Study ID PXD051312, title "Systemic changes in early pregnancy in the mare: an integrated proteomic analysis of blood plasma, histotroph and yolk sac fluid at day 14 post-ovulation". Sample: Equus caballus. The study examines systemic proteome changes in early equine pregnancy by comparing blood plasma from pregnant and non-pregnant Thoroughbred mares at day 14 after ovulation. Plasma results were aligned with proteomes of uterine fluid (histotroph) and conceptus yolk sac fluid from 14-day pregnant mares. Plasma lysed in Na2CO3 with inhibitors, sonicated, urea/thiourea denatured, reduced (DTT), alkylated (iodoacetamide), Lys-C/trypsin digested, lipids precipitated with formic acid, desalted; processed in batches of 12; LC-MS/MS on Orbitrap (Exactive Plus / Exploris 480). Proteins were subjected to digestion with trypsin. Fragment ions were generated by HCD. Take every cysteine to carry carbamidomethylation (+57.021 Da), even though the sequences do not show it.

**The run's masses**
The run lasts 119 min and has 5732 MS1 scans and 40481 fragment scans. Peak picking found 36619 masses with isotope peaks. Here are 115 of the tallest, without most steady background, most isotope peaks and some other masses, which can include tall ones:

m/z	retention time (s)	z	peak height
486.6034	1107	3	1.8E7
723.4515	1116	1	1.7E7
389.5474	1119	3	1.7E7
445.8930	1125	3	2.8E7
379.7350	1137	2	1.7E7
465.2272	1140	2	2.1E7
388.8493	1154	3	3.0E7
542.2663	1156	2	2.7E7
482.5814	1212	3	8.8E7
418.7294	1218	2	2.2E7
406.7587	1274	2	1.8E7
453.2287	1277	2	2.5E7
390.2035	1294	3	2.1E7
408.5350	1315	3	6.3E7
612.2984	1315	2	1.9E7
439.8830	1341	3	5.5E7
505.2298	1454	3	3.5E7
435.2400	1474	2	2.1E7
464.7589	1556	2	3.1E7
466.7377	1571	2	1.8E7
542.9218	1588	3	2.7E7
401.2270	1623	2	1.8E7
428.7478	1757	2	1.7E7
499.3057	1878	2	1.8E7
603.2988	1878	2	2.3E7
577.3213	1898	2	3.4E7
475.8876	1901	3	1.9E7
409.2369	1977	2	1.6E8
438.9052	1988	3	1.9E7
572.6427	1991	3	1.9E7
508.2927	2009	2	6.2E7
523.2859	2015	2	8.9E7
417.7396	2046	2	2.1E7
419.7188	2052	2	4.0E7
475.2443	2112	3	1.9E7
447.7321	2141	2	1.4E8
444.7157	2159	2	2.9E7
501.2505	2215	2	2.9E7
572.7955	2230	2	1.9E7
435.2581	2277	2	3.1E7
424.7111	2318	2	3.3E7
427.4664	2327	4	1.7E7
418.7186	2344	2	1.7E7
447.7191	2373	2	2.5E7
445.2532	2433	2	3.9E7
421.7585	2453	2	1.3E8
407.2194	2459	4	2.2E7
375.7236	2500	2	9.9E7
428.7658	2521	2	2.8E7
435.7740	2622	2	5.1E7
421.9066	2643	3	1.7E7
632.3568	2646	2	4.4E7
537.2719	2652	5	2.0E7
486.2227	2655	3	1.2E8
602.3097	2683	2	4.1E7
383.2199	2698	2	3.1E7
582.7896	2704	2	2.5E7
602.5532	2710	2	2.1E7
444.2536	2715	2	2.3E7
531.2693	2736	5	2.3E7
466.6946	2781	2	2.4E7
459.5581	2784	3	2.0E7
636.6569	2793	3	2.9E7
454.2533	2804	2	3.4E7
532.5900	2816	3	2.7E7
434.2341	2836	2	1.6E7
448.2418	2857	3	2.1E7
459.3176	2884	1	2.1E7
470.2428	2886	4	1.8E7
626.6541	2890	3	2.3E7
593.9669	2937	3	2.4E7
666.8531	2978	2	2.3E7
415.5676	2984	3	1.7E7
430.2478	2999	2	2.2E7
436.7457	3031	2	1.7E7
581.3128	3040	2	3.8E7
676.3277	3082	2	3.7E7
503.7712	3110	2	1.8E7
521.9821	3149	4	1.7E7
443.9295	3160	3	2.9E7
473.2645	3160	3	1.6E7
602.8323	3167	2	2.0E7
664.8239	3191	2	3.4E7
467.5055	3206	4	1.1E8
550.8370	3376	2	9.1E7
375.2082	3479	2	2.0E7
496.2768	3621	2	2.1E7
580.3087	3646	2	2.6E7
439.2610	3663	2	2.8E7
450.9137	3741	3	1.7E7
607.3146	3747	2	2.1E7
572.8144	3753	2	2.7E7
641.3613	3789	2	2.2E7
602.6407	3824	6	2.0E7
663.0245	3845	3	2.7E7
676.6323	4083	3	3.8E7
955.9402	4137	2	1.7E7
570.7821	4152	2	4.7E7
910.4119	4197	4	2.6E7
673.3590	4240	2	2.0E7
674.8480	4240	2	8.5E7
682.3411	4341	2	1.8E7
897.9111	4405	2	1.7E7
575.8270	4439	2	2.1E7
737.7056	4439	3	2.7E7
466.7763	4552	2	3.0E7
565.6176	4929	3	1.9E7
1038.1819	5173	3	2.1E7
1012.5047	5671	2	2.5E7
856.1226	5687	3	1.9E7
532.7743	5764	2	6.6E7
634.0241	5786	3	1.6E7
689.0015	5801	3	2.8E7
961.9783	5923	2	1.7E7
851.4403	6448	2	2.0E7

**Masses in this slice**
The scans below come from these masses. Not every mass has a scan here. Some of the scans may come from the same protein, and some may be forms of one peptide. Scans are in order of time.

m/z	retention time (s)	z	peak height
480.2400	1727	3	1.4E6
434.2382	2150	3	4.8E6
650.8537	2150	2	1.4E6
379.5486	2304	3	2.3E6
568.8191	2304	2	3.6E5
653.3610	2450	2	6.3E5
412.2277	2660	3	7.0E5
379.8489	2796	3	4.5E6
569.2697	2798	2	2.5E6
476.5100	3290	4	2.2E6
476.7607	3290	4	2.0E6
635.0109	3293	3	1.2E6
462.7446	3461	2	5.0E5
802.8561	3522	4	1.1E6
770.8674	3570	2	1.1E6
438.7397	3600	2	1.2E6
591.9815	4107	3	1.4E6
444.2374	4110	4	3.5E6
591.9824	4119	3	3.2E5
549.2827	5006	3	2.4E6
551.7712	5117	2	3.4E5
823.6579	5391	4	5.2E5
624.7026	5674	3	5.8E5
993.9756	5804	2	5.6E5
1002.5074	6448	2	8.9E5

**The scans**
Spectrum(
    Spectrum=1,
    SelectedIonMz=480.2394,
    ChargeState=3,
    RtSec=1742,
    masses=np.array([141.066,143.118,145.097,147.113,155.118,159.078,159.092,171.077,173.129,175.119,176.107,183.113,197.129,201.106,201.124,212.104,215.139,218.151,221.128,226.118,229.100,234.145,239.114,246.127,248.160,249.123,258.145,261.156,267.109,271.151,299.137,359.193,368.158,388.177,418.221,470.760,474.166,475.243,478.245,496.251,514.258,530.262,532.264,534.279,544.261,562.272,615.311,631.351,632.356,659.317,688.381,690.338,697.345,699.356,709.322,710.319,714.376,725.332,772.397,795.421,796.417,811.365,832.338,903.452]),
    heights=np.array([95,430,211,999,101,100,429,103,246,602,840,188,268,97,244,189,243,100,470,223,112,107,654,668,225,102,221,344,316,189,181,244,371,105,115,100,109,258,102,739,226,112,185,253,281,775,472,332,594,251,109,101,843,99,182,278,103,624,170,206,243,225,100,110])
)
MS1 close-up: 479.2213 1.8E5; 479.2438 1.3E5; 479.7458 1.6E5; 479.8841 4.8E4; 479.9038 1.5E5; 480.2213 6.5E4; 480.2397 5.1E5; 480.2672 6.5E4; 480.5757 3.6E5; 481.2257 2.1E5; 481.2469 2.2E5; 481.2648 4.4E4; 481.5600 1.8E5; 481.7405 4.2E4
Potential peptides:
#1 RNFGSYVTHETK [99%]
From: Dynein light chain LC8-type 2 (DYNLL2, A0A3Q2GTG5)
Matched peaks: 147.11 y1 | 248.16 y2 | 249.12 y4-NH3++ | 271.15 b2 | 359.19 y3-H2O | 368.16 internal THE | 418.22 b3 | 475.24 b4 | 496.25 y4-H2O | 514.26 y4 | 534.28 a5 | 544.26 b5-H2O | 562.27 b5 | 615.31 y5 | 697.35 y6-NH3 | 714.38 y6 | 725.33 b6

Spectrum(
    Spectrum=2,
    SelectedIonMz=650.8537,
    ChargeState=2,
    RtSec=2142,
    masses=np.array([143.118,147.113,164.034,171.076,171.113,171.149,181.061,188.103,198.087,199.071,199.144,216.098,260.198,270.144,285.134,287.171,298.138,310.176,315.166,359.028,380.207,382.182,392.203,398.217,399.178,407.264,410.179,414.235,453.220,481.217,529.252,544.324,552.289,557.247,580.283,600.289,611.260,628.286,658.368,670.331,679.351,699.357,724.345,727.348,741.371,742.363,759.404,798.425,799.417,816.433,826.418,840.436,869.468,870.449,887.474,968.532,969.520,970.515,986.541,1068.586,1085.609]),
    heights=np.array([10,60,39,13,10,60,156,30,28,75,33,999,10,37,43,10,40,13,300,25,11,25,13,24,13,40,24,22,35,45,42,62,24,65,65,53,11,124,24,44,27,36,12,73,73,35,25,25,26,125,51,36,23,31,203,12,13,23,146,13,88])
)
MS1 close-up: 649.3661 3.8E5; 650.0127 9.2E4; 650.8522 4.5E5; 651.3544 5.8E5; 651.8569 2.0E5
Potential peptides:
#1 SQVVAGTNHFIK [99%]
From: Cystatin domain-containing protein (A0A9L0TL07)
Matched peaks: 143.12 internal VA-CO | 147.11 y1 | 171.11 internal VA | 171.15 internal VV-CO | 188.10 a2 | 198.09 b2-H2O | 199.07 b2-NH3 | 199.14 internal VV | 216.10 b2 | 260.20 y2 | 285.13 internal HF | 287.17 a3 | 298.14 b3-NH3 | 315.17 b3 | 380.21 y6++ | 398.22 internal HFI | 399.18 internal NHF | 407.26 y3 | 410.18 internal GTNH | 414.24 b4 | 544.32 y4 | 658.37 y5 | 798.43 y7-H2O | 799.42 y7-NH3 | 816.43 y7 | 869.47 y8-H2O | 870.45 y8-NH3 | 887.47 y8 | 968.53 y9-H2O | 969.52 y9-NH3 | 986.54 y9 | 1068.59 y10-NH3 | 1085.61 y10

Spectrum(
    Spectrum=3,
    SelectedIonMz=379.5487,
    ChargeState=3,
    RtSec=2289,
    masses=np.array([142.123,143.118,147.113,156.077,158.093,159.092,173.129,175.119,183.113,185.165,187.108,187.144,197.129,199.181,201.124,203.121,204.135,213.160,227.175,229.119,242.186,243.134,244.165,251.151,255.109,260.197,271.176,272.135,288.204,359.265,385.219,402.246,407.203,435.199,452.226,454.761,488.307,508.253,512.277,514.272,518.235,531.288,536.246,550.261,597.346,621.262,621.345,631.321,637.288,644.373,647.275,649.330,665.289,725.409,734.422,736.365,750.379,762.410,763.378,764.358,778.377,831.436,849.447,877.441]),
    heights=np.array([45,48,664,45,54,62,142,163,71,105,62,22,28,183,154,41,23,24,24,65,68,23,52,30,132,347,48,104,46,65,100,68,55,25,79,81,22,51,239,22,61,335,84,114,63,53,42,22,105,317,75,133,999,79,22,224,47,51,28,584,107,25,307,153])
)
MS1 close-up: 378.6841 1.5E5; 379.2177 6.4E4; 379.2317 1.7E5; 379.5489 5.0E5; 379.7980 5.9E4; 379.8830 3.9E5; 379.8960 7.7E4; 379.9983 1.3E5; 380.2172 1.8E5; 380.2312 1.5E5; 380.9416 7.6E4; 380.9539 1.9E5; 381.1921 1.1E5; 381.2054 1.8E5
Potential peptides:
#1 IDRYTEVLK [99%]
From: Large ribosomal subunit protein uL13 (RPL13A, A0A9L0TAF8)
Matched peaks: 147.11 y1 | 201.12 a2 | 229.12 b2 | 242.19 y2-H2O | 260.20 y2 | 359.27 y3 | 385.22 b3 | 435.20 internal DRY | 454.76 y7++ | 488.31 y4 | 512.28 y8++ | 536.25 internal DRYT | 550.26 internal RYTE | 631.32 b5-H2O | 649.33 b5 | 750.38 a6 | 778.38 b6 | 849.45 a7 | 877.44 b7

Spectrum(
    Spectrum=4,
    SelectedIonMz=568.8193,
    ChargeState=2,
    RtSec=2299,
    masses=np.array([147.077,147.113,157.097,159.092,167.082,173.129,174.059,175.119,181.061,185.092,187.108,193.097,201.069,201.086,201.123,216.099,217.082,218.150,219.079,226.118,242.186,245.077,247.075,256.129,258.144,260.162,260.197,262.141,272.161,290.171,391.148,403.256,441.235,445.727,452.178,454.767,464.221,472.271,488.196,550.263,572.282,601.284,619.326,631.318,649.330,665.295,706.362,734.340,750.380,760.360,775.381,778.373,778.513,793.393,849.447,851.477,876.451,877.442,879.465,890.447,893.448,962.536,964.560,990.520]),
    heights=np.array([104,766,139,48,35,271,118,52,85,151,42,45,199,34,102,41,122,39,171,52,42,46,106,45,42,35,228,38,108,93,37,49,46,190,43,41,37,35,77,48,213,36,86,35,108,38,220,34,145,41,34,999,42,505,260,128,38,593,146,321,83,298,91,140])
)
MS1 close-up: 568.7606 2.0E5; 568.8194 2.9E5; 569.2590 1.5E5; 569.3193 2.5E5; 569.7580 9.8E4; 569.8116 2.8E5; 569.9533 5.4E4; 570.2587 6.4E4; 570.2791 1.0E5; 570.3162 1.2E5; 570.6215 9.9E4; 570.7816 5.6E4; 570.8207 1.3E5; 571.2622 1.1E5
The same neutral mass as scan 3, at another charge and at about the same time. The peaks in common include that scan's b5, b6, b7, y1, y2 and y7++.
Potential peptides:
#1 IDRYTEVLK [98%]
From: Large ribosomal subunit protein uL13 (RPL13A, A0A9L0TAF8)
Matched peaks: 147.11 y1 | 201.12 a2 | 242.19 y2-H2O | 260.20 y2 | 454.77 y7++ | 550.26 internal RYTE | 631.32 b5-H2O | 649.33 b5 | 750.38 a6 | 760.36 b6-H2O | 778.37 b6 | 849.45 a7 | 877.44 b7 | 962.54 a8 | 990.52 b8

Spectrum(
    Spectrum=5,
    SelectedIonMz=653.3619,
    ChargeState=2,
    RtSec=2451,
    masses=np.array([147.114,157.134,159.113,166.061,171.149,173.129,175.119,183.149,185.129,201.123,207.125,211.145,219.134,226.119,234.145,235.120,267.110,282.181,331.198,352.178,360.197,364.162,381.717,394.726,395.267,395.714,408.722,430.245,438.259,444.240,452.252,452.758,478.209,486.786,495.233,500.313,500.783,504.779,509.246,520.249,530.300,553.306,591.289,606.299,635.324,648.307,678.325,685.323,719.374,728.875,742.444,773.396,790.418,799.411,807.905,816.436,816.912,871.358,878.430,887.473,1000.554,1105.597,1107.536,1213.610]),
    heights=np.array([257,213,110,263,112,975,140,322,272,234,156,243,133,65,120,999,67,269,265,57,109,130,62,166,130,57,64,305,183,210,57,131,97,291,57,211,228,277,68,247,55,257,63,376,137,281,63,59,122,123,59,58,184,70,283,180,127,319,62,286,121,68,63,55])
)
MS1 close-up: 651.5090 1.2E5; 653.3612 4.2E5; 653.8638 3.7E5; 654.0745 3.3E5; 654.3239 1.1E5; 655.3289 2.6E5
Potential peptides:
#1 SLPHENKPLALS [75%]
From: Cystatin domain-containing protein (A0A9L0TL07), if the peptide is right
Matched peaks: 173.13 a2 | 201.12 b2 | 219.13 y2 | 500.31 y5 | 504.78 y9++ | 553.31 y10++ | 678.33 b6 | 742.44 y7 | 1105.60 y10

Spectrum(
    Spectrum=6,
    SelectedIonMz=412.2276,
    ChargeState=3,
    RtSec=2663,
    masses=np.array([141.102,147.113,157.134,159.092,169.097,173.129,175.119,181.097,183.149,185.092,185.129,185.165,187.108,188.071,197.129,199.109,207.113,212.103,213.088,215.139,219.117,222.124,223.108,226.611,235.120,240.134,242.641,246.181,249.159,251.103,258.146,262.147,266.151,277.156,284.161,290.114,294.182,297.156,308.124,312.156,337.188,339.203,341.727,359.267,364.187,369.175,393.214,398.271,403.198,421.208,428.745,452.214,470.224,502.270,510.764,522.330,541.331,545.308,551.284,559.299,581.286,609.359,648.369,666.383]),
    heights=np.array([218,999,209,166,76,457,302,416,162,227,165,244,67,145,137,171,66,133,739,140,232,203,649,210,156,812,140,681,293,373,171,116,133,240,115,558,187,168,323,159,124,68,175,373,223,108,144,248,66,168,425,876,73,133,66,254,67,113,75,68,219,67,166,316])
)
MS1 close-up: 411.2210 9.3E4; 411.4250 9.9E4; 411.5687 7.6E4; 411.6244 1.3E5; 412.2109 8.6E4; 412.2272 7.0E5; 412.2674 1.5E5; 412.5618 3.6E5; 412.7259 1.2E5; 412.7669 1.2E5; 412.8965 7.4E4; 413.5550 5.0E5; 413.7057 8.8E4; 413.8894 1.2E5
Potential peptides:
#1 EKPDVGSYLVK [99%]
From: Lysosome-associated membrane glycoprotein 2 (LAMP2, A0A3Q2GWY0)
Matched peaks: 147.11 y1 | 169.10 b3-H2O++ | 226.61 b4-H2O++ | 240.13 b2-H2O | 246.18 y2 | 258.15 b2 | 290.11 internal GSY-H2O | 308.12 internal GSY | 312.16 internal PDV | 337.19 b3-H2O | 359.27 y3 | 364.19 internal SYL | 369.18 internal PDVG | 421.21 internal GSYL | 452.21 b4-H2O | 470.22 b4 | 522.33 y4 | 551.28 b5-H2O | 609.36 y5 | 648.37 y6-H2O | 666.38 y6

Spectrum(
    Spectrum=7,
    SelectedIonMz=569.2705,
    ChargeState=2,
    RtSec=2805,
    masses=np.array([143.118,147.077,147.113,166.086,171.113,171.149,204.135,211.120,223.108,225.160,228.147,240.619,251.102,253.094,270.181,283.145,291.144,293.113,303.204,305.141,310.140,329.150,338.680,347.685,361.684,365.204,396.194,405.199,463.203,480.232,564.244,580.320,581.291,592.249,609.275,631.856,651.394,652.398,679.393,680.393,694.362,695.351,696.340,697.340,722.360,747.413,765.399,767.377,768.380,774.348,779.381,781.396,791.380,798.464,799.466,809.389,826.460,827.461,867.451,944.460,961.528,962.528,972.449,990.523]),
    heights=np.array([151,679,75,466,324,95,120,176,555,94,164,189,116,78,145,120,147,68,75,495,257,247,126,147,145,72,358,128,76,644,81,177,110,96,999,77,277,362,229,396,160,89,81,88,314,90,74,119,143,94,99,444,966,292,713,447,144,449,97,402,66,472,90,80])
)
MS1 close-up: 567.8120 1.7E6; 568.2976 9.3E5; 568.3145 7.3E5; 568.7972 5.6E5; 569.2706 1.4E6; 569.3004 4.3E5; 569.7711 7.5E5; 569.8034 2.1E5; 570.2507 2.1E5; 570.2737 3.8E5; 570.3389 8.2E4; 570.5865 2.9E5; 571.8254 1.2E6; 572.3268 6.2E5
Potential peptides:
#1 ARHDELSYF [99%]
From: Cystatin domain-containing protein (A0A9L0TL07)
Matched peaks: 166.09 y1 | 211.12 b2-NH3 | 228.15 b2 | 240.62 b4++ | 305.14 b5++ | 329.15 y2 | 361.68 b6++ | 365.20 b3 | 396.19 b7-H2O++ | 405.20 b7++ | 463.20 b4-NH3 | 480.23 b4 | 592.25 b5-NH3 | 609.28 b5 | 694.36 a6 | 722.36 b6 | 781.40 a7 | 791.38 b7-H2O | 809.39 b7 | 944.46 a8 | 972.45 b8

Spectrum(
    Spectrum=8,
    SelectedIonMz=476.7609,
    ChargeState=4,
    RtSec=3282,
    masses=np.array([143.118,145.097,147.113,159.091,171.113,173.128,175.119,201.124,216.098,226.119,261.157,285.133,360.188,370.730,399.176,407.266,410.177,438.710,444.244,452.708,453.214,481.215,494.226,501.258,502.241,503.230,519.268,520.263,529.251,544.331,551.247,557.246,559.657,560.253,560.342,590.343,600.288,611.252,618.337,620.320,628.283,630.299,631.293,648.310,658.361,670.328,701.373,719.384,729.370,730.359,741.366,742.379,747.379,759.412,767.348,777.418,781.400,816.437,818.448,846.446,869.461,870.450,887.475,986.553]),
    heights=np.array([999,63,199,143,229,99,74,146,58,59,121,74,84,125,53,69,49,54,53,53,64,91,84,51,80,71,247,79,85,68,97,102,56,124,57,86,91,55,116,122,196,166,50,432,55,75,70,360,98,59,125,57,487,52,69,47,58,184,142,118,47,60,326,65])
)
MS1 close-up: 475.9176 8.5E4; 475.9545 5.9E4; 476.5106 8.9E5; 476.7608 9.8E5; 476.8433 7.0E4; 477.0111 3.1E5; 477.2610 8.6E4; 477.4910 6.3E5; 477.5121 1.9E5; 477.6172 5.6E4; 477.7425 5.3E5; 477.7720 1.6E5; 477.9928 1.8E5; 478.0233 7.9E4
Potential peptides:
#1 AVEFRSQVVAGTNHFIK picked at isotope +1 [99%]
From: Cystatin domain-containing protein (A0A9L0TL07)
Matched peaks: 143.12 a2 | 147.11 y1 | 171.11 b2 | 399.18 internal NHF | 407.27 y3 | 410.18 internal GTNH | 444.24 y8++ | 519.27 internal FRSQ | 544.33 y4 | 658.36 y5 | 742.38 y6-NH3 | 759.41 y6 | 816.44 y7 | 869.46 y8-H2O | 870.45 y8-NH3 | 887.48 y8 | 986.55 y9

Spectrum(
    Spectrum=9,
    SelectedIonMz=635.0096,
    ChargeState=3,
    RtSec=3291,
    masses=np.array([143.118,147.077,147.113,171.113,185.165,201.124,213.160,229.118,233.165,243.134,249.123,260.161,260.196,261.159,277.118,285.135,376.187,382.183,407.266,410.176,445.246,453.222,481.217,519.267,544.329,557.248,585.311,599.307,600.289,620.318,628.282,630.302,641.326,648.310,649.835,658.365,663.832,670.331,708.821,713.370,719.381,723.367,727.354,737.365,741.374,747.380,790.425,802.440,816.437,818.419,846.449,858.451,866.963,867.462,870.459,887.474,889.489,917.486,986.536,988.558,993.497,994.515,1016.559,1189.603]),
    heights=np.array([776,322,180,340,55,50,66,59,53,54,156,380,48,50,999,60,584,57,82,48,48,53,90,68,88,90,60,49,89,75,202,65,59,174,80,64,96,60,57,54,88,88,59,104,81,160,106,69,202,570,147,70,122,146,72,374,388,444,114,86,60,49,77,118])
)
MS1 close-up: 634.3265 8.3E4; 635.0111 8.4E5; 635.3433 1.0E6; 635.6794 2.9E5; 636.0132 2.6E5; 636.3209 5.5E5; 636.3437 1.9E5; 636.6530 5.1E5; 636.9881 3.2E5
Compared with scan 2, the neutral mass is about 602.31 Da heavier. Recurring here: that scan's y1, y2, y3, y4, y5, y7, y8 and y9. Shifted by that mass: scan 2's b2 to 818.42 (b7 here), b3 to 917.49 (b8 here), b4 to 1016.56 (b9 here).
Potential peptides:
#1 AVEFRSQVVAGTNHFIK [99%]
From: Cystatin domain-containing protein (A0A9L0TL07)
Matched peaks: 143.12 a2 | 147.11 y1 | 171.11 b2 | 260.20 y2 | 376.19 internal VEF | 407.27 y3 | 410.18 internal GTNH | 519.27 internal FRSQ | 544.33 y4 | 585.31 b5-H2O | 658.37 y5 | 790.43 a7 | 802.44 y14++ | 816.44 y7 | 818.42 b7 | 858.45 y15-NH3++ | 866.96 y15++ | 867.46 y15++ M+1 | 887.47 y8 | 889.49 a8 | 917.49 b8 | 986.54 y9 | 988.56 a9 | 1016.56 b9

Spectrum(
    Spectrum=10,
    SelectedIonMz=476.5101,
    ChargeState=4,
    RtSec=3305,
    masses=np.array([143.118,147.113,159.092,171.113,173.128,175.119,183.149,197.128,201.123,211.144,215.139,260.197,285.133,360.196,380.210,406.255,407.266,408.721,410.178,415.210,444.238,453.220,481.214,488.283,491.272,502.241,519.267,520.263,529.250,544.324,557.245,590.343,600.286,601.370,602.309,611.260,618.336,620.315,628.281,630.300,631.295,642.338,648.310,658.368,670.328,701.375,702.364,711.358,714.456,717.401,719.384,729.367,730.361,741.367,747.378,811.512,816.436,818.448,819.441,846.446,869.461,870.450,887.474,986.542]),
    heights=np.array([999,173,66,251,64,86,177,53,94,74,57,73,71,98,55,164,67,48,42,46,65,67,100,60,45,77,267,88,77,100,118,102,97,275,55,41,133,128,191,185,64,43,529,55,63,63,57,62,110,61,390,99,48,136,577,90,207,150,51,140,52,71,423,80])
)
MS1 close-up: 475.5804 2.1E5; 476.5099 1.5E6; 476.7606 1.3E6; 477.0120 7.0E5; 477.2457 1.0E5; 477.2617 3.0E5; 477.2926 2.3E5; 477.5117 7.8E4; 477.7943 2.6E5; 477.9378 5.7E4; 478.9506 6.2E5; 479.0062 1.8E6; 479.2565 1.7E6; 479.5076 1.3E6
The same neutral mass as scan 9, in a different charge state and at about the same time. Recurring here: that scan's y1, y2, y3, y4, y5, y7, y8 and y9.
Potential peptides:
#1 AVEFRSQVVAGTNHFIK [99%]
From: Cystatin domain-containing protein (A0A9L0TL07)
Matched peaks: 143.12 a2 | 147.11 y1 | 171.11 b2 | 260.20 y2 | 380.21 y6++ | 407.27 y3 | 408.72 y7++ | 410.18 internal GTNH | 444.24 y8++ | 519.27 internal FRSQ | 544.32 y4 | 642.34 y12-NH3++ | 658.37 y5 | 816.44 y7 | 869.46 y8-H2O | 870.45 y8-NH3 | 887.47 y8 | 986.54 y9

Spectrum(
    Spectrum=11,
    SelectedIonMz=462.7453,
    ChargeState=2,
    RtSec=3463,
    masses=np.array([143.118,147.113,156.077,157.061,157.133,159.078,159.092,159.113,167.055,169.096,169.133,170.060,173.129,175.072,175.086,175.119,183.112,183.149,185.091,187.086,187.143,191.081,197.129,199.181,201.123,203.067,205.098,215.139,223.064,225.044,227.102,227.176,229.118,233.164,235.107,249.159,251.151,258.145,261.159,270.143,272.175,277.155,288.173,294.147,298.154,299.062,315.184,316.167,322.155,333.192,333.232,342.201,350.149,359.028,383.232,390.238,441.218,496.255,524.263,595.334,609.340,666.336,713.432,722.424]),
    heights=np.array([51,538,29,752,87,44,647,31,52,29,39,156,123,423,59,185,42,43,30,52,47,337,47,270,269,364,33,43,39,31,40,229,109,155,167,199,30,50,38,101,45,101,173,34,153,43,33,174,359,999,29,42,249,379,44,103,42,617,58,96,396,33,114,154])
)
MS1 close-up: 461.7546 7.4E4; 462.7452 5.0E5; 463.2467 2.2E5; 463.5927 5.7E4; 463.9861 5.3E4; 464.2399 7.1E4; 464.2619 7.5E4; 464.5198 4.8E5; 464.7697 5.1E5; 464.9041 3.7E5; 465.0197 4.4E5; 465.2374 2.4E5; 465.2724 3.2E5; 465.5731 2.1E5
Potential peptides:
#1 SDIIYWK [95%]
From: Uncharacterized protein (A0A3Q2LU78)
Matched peaks: 147.11 y1 | 159.09 immonium W | 175.07 a2 | 199.18 internal II-CO | 201.12 internal DI-CO | 203.07 b2 | 227.18 internal II | 229.12 internal DI | 249.16 internal IY-CO | 277.16 internal IY | 315.18 y2-H2O | 316.17 y2-NH3 | 322.16 internal YW-CO | 333.19 y2 | 342.20 internal DII | 350.15 internal YW | 390.24 internal IIY | 496.26 y3 | 609.34 y4 | 722.42 y5

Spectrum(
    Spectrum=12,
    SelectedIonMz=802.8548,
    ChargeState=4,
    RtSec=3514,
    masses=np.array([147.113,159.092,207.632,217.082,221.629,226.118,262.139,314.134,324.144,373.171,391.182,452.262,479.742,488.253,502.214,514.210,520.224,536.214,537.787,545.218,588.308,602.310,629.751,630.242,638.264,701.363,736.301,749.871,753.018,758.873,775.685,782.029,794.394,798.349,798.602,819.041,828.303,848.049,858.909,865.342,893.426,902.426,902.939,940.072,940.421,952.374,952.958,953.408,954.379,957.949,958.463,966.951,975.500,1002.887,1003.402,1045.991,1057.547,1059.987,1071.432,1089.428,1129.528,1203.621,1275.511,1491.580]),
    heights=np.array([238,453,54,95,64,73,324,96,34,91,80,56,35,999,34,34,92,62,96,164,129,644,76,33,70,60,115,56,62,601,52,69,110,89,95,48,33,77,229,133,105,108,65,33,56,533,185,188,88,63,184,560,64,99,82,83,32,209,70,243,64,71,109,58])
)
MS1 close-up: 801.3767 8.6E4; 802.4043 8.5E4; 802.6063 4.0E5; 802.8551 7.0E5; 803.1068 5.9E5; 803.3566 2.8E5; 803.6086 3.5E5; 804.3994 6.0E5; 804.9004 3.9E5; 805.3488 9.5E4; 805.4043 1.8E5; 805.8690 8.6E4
Potential peptides:
#1 RREFITGDVEPTDAESEWHSESEEEDK picked at isotope +1 [99%]
From: Nucleosome assembly protein 1 like 4 (NAP1L4, A0A3Q2HV51)
Matched peaks: 147.11 y1 | 159.09 immonium W | 217.08 internal TD | 221.63 b3++ | 262.14 y2 | 314.13 internal PTD | 324.14 internal WH | 373.17 y3-H2O | 391.18 y3 | 479.74 b8-NH3++ | 488.25 b8++ | 502.21 y4-H2O | 514.21 internal PTDAE | 520.22 y4 | 536.21 y9-H2O++ | 537.79 b9++ | 545.22 y9++ | 602.31 b10++ | 629.75 y10-NH3++ | 638.26 y10++ | 701.36 b12++ | 736.30 y6 | 749.87 b13-H2O++ | 758.87 b13++ | 794.39 b14++ | 798.35 precursor-NH3++++ | 798.60 precursor-NH3++++ M+1 | 858.91 b15++ | 865.34 y7 | 893.43 b16-H2O++ | 902.43 b16++ | 952.37 y8 | 954.38 y16++ | 957.95 b17-H2O++ | 966.95 b17++ | 975.50 b8 | 1057.55 b9-NH3 | 1059.99 b18++ | 1071.43 y9-H2O | 1089.43 y9 | 1203.62 b10 | 1275.51 y10 | 1491.58 y12

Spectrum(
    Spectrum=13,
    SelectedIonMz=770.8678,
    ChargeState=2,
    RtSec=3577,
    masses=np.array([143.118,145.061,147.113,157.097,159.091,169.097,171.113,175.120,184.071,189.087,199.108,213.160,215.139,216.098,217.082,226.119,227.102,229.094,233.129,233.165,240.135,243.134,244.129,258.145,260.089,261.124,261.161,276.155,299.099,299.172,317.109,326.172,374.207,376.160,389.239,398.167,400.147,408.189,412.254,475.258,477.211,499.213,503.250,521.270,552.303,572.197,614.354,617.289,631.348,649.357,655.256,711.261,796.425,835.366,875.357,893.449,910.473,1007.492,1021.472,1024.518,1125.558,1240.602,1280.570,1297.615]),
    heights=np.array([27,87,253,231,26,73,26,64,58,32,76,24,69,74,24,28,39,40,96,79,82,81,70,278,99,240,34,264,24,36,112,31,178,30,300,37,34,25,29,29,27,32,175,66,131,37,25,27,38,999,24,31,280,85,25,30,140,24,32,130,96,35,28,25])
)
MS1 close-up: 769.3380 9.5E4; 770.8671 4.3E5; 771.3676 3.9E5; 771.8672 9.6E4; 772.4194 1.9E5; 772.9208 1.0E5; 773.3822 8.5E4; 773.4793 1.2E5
Potential peptides:
#1 VGSGDTNNFPYLEK [99%]
From: N-acetylneuraminate-9-phosphate synthase (NANS, F6YM24)
Matched peaks: 145.06 internal GS | 147.11 y1 | 157.10 b2 | 189.09 internal DT-CO | 215.14 internal LE-CO | 216.10 internal TN | 217.08 internal DT | 226.12 b3-H2O | 229.09 internal NN | 233.13 internal PY-CO | 243.13 internal LE | 244.13 b3 | 258.15 y2-H2O | 260.09 internal SGD | 261.12 internal PY | 276.16 y2 | 317.11 internal GSGD | 374.21 internal PYL | 376.16 internal NNF | 389.24 y3 | 398.17 b5-H2O | 408.19 internal FPY | 477.21 internal TNNF | 499.21 b6-H2O | 503.25 internal PYLE | 552.30 y4 | 631.35 y5-H2O | 649.36 y5 | 796.43 y6 | 875.36 b9-NH3 | 893.45 y7-NH3 | 910.47 y7 | 1007.49 y8-NH3 | 1024.52 y8 | 1125.56 y9 | 1240.60 y10 | 1280.57 y11-NH3 | 1297.62 y11

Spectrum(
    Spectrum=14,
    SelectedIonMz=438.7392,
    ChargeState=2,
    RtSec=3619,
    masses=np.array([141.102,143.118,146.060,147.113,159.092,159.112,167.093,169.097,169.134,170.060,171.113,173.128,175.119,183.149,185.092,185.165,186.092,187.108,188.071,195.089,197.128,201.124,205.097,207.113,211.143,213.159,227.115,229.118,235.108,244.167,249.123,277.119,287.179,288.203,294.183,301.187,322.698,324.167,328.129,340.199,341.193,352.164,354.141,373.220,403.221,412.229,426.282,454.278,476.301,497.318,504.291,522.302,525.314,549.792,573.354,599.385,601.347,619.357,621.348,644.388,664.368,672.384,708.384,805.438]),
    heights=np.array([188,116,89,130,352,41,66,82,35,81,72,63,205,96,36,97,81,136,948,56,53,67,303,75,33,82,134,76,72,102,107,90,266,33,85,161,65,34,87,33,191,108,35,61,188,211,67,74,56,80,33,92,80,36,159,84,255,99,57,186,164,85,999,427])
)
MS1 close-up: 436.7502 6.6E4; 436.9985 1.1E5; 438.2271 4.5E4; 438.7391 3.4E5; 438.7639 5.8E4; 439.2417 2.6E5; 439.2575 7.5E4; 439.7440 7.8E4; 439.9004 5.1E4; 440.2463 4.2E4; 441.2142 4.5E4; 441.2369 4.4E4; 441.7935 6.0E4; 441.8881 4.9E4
Potential peptides:
#1 APSRIFW [99%]
From: Large ribosomal subunit protein uL13 (RPL13A, A0A9L0TAF8)
Matched peaks: 141.10 a2 | 159.09 immonium W | 169.10 b2 | 205.10 y1 | 341.19 internal PSR | 352.16 y2 | 403.22 y6++ | 412.23 b4 | 454.28 internal PSRI | 497.32 a5 | 504.29 internal SRIF | 525.31 b5 | 601.35 internal PSRIF | 621.35 y4 | 644.39 a6 | 672.38 b6 | 708.38 y5 | 805.44 y6

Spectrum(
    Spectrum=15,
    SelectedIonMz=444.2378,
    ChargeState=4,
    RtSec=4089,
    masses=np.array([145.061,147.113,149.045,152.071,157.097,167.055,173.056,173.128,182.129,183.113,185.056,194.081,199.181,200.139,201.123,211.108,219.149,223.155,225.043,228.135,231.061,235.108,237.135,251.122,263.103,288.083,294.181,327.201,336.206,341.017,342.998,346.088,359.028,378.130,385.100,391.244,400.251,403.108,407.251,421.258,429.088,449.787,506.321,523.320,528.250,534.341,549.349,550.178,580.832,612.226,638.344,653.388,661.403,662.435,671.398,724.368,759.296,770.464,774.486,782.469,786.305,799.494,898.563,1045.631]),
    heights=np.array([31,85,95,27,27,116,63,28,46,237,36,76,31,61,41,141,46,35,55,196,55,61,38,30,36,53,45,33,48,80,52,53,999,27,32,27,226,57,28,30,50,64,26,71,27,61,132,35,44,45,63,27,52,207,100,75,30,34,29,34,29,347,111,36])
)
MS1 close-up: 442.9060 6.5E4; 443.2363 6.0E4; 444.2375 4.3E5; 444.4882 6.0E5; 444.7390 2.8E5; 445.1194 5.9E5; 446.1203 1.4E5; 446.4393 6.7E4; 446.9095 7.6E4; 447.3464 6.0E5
Potential peptides:
#1 VQVGDDDFVHIRVFK [99%]
From: Cystatin domain-containing protein (A0A9L0TL07)
Matched peaks: 147.11 y1 | 200.14 a2 | 211.11 b2-NH3 | 228.14 b2 | 288.08 internal GDD | 294.18 y2 | 327.20 b3 | 346.09 internal DDD | 378.13 internal DDF | 400.25 y6++ | 403.11 internal GDDD | 407.25 internal HIR | 449.79 y7++ | 506.32 internal VHIR | 523.32 y8++ | 549.35 y4 | 580.83 y9++ | 638.34 y10++ | 662.44 y5 | 724.37 y12++ | 782.47 y6-NH3 | 799.49 y6 | 898.56 y7 | 1045.63 y8

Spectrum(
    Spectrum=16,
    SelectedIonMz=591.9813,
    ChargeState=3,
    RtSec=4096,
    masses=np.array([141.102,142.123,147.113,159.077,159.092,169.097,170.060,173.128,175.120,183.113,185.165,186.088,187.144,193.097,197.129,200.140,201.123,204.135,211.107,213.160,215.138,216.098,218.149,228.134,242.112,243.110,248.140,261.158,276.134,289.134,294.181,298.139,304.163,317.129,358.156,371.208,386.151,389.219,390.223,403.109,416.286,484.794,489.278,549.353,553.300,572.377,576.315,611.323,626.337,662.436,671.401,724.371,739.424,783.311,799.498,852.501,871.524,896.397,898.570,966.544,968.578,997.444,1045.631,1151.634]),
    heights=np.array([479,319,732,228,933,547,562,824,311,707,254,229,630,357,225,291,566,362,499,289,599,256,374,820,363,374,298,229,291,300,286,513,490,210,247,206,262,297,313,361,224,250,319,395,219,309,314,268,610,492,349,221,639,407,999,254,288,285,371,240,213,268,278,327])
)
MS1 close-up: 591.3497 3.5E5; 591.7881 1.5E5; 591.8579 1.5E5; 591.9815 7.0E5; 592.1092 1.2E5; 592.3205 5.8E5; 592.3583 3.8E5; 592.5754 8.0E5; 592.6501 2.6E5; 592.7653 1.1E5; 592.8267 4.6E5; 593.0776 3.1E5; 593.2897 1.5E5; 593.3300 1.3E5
Same neutral mass as scan 15, in a different charge state and at about the same time. Recurring here: that scan's y1, y2, y4, y5, y6, y7, y8 and y12++.
Potential peptides:
#1 VQVGDDDFVHIRVFK [99%]
From: Cystatin domain-containing protein (A0A9L0TL07)
Matched peaks: 147.11 y1 | 197.13 y3++ | 200.14 a2 | 211.11 b2-NH3 | 228.13 b2 | 294.18 y2 | 403.11 internal GDDD | 549.35 y4 | 662.44 y5 | 724.37 y12++ | 799.50 y6 | 898.57 y7 | 1045.63 y8

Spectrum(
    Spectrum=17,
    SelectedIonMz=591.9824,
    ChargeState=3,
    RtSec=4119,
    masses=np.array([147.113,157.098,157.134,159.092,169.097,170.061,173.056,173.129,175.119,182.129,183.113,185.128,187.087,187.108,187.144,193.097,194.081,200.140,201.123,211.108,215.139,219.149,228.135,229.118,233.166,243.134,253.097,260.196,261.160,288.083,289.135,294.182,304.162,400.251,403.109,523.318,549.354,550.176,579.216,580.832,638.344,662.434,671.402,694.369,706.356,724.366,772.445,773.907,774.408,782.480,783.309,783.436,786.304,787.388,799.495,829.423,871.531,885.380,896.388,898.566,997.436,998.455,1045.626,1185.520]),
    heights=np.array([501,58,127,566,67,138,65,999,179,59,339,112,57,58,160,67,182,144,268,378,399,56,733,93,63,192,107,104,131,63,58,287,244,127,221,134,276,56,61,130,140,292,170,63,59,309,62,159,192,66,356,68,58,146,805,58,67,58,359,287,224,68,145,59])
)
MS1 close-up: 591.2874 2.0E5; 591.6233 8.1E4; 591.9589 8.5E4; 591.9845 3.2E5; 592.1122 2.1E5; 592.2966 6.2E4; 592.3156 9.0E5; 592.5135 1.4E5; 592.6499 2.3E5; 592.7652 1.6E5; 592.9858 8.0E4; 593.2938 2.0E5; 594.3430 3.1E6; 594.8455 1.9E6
The same neutral mass as scan 15, in a different charge state and at about the same time. Shared peaks include scan 15's y6, y6++, y7, y8, y8++, y9++, y10++ and y12++.
Potential peptides:
#1 VQVGDDDFVHIRVFK [99%]
From: Cystatin domain-containing protein (A0A9L0TL07)
Matched peaks: 147.11 y1 | 157.10 internal VG | 173.06 internal GD | 200.14 a2 | 211.11 b2-NH3 | 228.14 b2 | 288.08 internal GDD | 294.18 y2 | 400.25 y6++ | 403.11 internal GDDD | 523.32 y8++ | 549.35 y4 | 580.83 y9++ | 638.34 y10++ | 662.43 y5 | 724.37 y12++ | 773.91 y13++ | 774.41 y13++ M+1 | 782.48 y6-NH3 | 799.50 y6 | 829.42 y14-NH3++ | 898.57 y7 | 1045.63 y8

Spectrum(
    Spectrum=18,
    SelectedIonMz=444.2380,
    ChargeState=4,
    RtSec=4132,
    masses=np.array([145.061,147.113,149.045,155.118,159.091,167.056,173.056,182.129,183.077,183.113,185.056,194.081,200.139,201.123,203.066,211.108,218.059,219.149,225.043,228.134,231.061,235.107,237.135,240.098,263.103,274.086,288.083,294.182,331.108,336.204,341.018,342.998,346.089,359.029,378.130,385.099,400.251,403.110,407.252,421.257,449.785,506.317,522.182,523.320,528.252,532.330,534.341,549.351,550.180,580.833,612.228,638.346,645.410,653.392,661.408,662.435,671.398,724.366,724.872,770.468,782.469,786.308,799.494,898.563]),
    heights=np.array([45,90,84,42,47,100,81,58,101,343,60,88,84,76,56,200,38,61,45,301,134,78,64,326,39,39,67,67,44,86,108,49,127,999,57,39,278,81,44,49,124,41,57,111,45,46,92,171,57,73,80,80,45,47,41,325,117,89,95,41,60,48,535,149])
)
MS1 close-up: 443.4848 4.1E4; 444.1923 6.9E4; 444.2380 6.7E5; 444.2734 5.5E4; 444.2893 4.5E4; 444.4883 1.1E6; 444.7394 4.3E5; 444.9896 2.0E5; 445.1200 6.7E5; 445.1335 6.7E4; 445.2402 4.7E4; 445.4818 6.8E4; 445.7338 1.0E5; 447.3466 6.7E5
The same precursor as scan 15. Shared peaks include that scan's y6, y6++, y7, y7++, y8++, y9++, y10++ and y12++.
Potential peptides:
#1 VQVGDDDFVHIRVFK [99%]
From: Cystatin domain-containing protein (A0A9L0TL07)
Matched peaks: 147.11 y1 | 200.14 a2 | 211.11 b2-NH3 | 228.13 b2 | 288.08 internal GDD | 294.18 y2 | 346.09 internal DDD | 378.13 internal DDF | 400.25 y6++ | 403.11 internal GDDD | 407.25 internal HIR | 449.79 y7++ | 506.32 internal VHIR | 523.32 y8++ | 532.33 y4-NH3 | 549.35 y4 | 580.83 y9++ | 638.35 y10++ | 645.41 y5-NH3 | 662.44 y5 | 724.37 y12++ | 724.87 y12++ M+1 | 782.47 y6-NH3 | 799.49 y6 | 898.56 y7

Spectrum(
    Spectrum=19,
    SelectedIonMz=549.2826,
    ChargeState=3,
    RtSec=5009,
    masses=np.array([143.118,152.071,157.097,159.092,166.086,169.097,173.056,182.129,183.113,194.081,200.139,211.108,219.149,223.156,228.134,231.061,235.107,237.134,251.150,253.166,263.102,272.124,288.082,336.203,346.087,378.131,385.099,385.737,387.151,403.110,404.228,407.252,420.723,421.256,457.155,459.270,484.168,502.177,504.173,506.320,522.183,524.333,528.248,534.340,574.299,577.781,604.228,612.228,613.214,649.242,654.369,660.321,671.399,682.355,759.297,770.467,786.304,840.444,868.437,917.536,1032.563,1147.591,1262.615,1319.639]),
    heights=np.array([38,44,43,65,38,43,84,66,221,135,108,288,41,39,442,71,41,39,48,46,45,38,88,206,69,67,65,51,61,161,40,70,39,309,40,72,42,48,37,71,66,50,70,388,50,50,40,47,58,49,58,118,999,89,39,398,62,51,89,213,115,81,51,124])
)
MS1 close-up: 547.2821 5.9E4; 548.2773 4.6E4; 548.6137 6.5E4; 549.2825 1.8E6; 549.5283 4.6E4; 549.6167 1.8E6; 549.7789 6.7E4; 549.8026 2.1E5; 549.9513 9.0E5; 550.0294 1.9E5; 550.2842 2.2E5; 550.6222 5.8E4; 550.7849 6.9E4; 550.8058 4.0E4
Against scan 16, the neutral mass is about 128.10 Da lighter. Recurring here: scan 16's b2. Shifted by that mass: that scan's y2 to 166.09 (y1 here), y4 to 421.26 (y3 here), y5 to 534.34 (y4 here), y6 to 671.40 (y5 here), y7 to 770.47 (y6 here).
Potential peptides:
#1 VQVGDDDFVHIRVF [99%]
From: Cystatin domain-containing protein (A0A9L0TL07)
Matched peaks: 157.10 internal VG | 166.09 y1 | 173.06 internal GD | 200.14 a2 | 211.11 b2-NH3 | 223.16 internal HI-CO | 228.13 b2 | 231.06 internal DD | 235.11 internal DF-CO | 237.13 internal VH | 251.15 internal HI | 263.10 internal DF | 272.12 internal VGD | 288.08 internal GDD | 336.20 y5++ | 346.09 internal DDD | 378.13 internal DDF | 385.74 y6++ | 387.15 internal VGDD | 403.11 internal GDDD | 404.23 y3-NH3 | 407.25 internal HIR | 421.26 y3 | 459.27 y7++ | 506.32 internal VHIR | 534.34 y4 | 574.30 y9++ | 654.37 y5-NH3 | 660.32 y11++ | 671.40 y5 | 770.47 y6 | 917.54 y7 | 1032.56 y8 | 1147.59 y9 | 1262.62 y10 | 1319.64 y11

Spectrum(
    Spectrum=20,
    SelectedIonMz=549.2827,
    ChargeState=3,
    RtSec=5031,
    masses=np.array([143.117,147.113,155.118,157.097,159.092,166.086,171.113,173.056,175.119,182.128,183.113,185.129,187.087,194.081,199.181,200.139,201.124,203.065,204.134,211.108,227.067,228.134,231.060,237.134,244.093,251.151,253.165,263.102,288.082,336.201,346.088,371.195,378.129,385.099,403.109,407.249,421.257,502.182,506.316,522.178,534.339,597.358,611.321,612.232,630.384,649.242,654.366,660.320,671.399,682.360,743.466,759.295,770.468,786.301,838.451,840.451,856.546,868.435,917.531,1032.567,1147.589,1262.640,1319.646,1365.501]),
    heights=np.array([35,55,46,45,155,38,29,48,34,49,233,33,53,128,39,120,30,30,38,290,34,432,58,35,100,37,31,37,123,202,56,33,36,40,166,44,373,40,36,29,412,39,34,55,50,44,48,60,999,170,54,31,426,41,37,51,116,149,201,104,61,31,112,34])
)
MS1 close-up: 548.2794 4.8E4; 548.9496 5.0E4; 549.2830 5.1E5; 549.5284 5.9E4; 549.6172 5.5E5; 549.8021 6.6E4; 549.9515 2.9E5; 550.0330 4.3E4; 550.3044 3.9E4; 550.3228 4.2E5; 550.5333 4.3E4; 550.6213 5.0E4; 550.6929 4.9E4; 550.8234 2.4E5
The same precursor as scan 19 and at about the same time. Shared peaks include scan 19's y5++, y6, y7, y8, y9, y10, y11 and y11++.
Potential peptides:
#1 VQVGDDDFVHIRVF [99%]
From: Cystatin domain-containing protein (A0A9L0TL07)
Matched peaks: 157.10 internal VG | 166.09 y1 | 173.06 internal GD | 200.14 a2 | 203.07 internal DD-CO | 211.11 b2-NH3 | 228.13 b2 | 231.06 internal DD | 237.13 internal VH | 251.15 internal HI | 263.10 internal DF | 288.08 internal GDD | 336.20 y5++ | 346.09 internal DDD | 378.13 internal DDF | 403.11 internal GDDD | 407.25 internal HIR | 421.26 y3 | 506.32 internal VHIR | 534.34 y4 | 654.37 y5-NH3 | 660.32 y11++ | 671.40 y5 | 770.47 y6 | 917.53 y7 | 1032.57 y8 | 1147.59 y9 | 1262.64 y10 | 1319.65 y11

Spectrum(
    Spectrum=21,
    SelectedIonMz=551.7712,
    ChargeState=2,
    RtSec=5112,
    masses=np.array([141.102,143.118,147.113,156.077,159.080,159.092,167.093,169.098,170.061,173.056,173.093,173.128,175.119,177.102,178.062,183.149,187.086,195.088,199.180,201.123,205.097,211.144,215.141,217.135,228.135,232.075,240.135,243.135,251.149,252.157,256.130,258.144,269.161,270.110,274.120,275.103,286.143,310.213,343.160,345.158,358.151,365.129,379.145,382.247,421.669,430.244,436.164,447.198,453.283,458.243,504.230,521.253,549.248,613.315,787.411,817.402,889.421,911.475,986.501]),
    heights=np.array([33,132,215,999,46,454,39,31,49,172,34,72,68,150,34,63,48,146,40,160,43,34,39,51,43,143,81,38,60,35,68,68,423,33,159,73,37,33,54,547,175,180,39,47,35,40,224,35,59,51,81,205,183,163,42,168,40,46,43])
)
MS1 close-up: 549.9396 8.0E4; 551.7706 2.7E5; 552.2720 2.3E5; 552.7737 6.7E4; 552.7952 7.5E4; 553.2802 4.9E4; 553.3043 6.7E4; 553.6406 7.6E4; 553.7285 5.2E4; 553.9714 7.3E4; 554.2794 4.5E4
Potential peptides:
#1 DGLGFCALIH [99%]
From: F-actin cross-linking protein (ACTN1, A0A5F5PNM3)
Matched peaks: 156.08 y1 | 173.06 b2 | 228.14 internal GLG | 251.15 y2-H2O | 258.14 a3 | 269.16 y2 | 286.14 b3 | 343.16 b4 | 345.16 internal CAL | 365.13 internal GFC | 379.15 internal FCA | 382.25 y3 | 436.16 internal GFCA | 453.28 y4 | 458.24 internal CALI | 613.32 y5 | 817.40 y7

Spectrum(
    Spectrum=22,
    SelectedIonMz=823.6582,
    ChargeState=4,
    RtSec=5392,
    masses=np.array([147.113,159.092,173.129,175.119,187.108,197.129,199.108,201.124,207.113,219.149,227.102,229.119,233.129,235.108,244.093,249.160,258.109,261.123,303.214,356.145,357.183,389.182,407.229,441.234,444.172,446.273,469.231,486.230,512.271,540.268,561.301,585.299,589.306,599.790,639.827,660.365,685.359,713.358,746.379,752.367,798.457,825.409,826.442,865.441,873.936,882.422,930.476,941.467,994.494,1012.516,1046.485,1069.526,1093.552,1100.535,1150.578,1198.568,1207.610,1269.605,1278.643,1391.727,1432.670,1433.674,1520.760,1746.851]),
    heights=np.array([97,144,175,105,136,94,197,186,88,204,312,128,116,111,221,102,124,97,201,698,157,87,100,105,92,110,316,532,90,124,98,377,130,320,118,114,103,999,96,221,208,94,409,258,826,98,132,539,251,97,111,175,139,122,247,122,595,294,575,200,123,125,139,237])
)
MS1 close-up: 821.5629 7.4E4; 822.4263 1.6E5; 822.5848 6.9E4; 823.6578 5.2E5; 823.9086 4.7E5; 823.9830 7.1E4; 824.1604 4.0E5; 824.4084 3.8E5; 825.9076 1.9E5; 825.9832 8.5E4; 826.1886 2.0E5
Potential peptides:
#1 RDVDVQIDQEAYLPEEIAGGVEIYNGDRK [99%]
From: ATPase H+ transporting V1 subunit E1 (ATP6V1E1, A0A5F5PZX8)
Matched peaks: 147.11 y1 | 159.09 y4+++ | 199.11 internal PE-CO | 201.12 internal ID-CO | 227.10 internal PE | 229.12 internal ID | 235.11 b4-NH3++ | 244.09 internal DQ | 258.11 internal QE | 303.21 y2 | 356.15 internal PEE | 357.18 b6++ | 444.17 internal DQEA | 469.23 internal LPEE | 486.23 b4 | 540.27 internal PEEIA | 585.30 b5 | 589.31 y5 | 599.79 b10++ | 639.83 y12++ | 685.36 a6 | 713.36 b6 | 752.37 y6 | 825.41 y15++ | 826.44 b7 | 873.94 y16++ | 930.48 y17++ | 941.47 b8 | 994.49 y8 | 1069.53 b9 | 1150.58 y10 | 1198.57 b10 | 1207.61 y11 | 1269.61 b11 | 1278.64 y12 | 1391.73 y13 | 1432.67 b12 | 1433.67 b12 M+1 | 1520.76 y14 | 1746.85 y16

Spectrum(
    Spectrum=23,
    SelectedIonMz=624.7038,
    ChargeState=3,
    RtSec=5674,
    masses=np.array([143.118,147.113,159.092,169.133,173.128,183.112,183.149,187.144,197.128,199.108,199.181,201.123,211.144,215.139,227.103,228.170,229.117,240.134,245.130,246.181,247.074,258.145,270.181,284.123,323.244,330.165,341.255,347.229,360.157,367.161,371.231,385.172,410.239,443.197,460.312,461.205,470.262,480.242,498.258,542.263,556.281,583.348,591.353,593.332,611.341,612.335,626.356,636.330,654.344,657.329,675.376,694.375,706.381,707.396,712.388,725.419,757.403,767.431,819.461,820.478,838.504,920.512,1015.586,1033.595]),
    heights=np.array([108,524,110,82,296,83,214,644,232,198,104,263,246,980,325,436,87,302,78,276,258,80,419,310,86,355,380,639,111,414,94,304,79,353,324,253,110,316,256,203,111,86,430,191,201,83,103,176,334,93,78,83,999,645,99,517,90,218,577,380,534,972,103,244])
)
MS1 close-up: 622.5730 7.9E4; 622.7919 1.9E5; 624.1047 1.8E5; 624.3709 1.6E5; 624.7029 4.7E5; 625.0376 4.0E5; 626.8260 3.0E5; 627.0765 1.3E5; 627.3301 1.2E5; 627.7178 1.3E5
Potential peptides:
#1 VKIPEGTILTLDMLTVK picked at isotope +1 [99%]
From: N-acetylneuraminate-9-phosphate synthase (NANS, F6YM24)
Matched peaks: 147.11 y1 | 173.13 internal TV-CO | 183.11 internal TV-H2O | 187.14 internal TI-CO | 197.13 internal TI-H2O | 199.11 internal PE-CO | 201.12 internal TV | 211.14 b2-NH3 | 215.14 internal TI | 227.10 internal PE | 228.17 b2 | 229.12 internal LD | 245.13 internal ML | 246.18 y2 | 247.07 internal DM | 284.12 internal PEG | 323.24 b3-H2O | 330.17 internal TLD | 341.26 b3 | 347.23 y3 | 360.16 internal LDM | 385.17 internal PEGT | 410.24 y7++ | 460.31 y4 | 461.21 internal TLDM | 498.26 internal PEGTI | 591.35 y5 | 611.34 internal PEGTIL | 706.38 y6 | 725.42 b7 | 819.46 y7 | 838.50 b8 | 920.51 y8 | 1015.59 y9-H2O | 1033.60 y9

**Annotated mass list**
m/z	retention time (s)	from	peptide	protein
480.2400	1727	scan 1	RNFGSYVTHETK	DYNLL2
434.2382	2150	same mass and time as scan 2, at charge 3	SQVVAGTNHFIK	Cystatin domain-containing protein (A0A9L0TL07)
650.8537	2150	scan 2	SQVVAGTNHFIK	Cystatin domain-containing protein (A0A9L0TL07)
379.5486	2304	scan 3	IDRYTEVLK	RPL13A
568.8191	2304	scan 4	IDRYTEVLK	RPL13A
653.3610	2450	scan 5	SLPHENKPLALS (uncertain)	Cystatin domain-containing protein (A0A9L0TL07), if the peptide is right
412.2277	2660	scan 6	EKPDVGSYLVK	LAMP2
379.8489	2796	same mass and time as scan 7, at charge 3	ARHDELSYF	Cystatin domain-containing protein (A0A9L0TL07)
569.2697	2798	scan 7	ARHDELSYF	Cystatin domain-containing protein (A0A9L0TL07)
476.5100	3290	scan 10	AVEFRSQVVAGTNHFIK	Cystatin domain-containing protein (A0A9L0TL07)
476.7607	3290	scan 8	AVEFRSQVVAGTNHFIK picked at isotope +1	Cystatin domain-containing protein (A0A9L0TL07)
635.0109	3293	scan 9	AVEFRSQVVAGTNHFIK	Cystatin domain-containing protein (A0A9L0TL07)
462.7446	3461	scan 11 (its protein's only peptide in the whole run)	SDIIYWK	Uncharacterized protein (A0A3Q2LU78) (rests on one peptide)
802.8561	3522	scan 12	RREFITGDVEPTDAESEWHSESEEEDK picked at isotope +1	NAP1L4
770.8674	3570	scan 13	VGSGDTNNFPYLEK	NANS
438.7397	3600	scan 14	APSRIFW	RPL13A
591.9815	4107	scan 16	VQVGDDDFVHIRVFK	Cystatin domain-containing protein (A0A9L0TL07)
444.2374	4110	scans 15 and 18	VQVGDDDFVHIRVFK	Cystatin domain-containing protein (A0A9L0TL07)
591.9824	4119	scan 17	VQVGDDDFVHIRVFK	Cystatin domain-containing protein (A0A9L0TL07)
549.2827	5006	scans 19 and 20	VQVGDDDFVHIRVF	Cystatin domain-containing protein (A0A9L0TL07)
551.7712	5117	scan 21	DGLGFCALIH	ACTN1
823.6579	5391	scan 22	RDVDVQIDQEAYLPEEIAGGVEIYNGDRK	ATP6V1E1
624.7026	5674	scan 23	VKIPEGTILTLDMLTVK picked at isotope +1	NANS
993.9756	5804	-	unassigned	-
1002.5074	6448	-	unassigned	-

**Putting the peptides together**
- Scans 2, 7, 8, 9, 10, 15, 16, 17, 18, 19 and 20: 5 peptides of Cystatin domain-containing protein (A0A9L0TL07). These scans cover residues 157-188 and 207-215 of its 215 residues. Scan 5 may belong here too.
- Scans 3, 4 and 14: 2 peptides of Large ribosomal subunit protein uL13 (RPL13A, A0A9L0TAF8). These scans cover residues 75-81 and 176-184 of its 190 residues.
- Scans 13 and 23: 2 peptides of N-acetylneuraminate-9-phosphate synthase (NANS, F6YM24). These scans cover residues 132-145 and 299-315 of its 359 residues.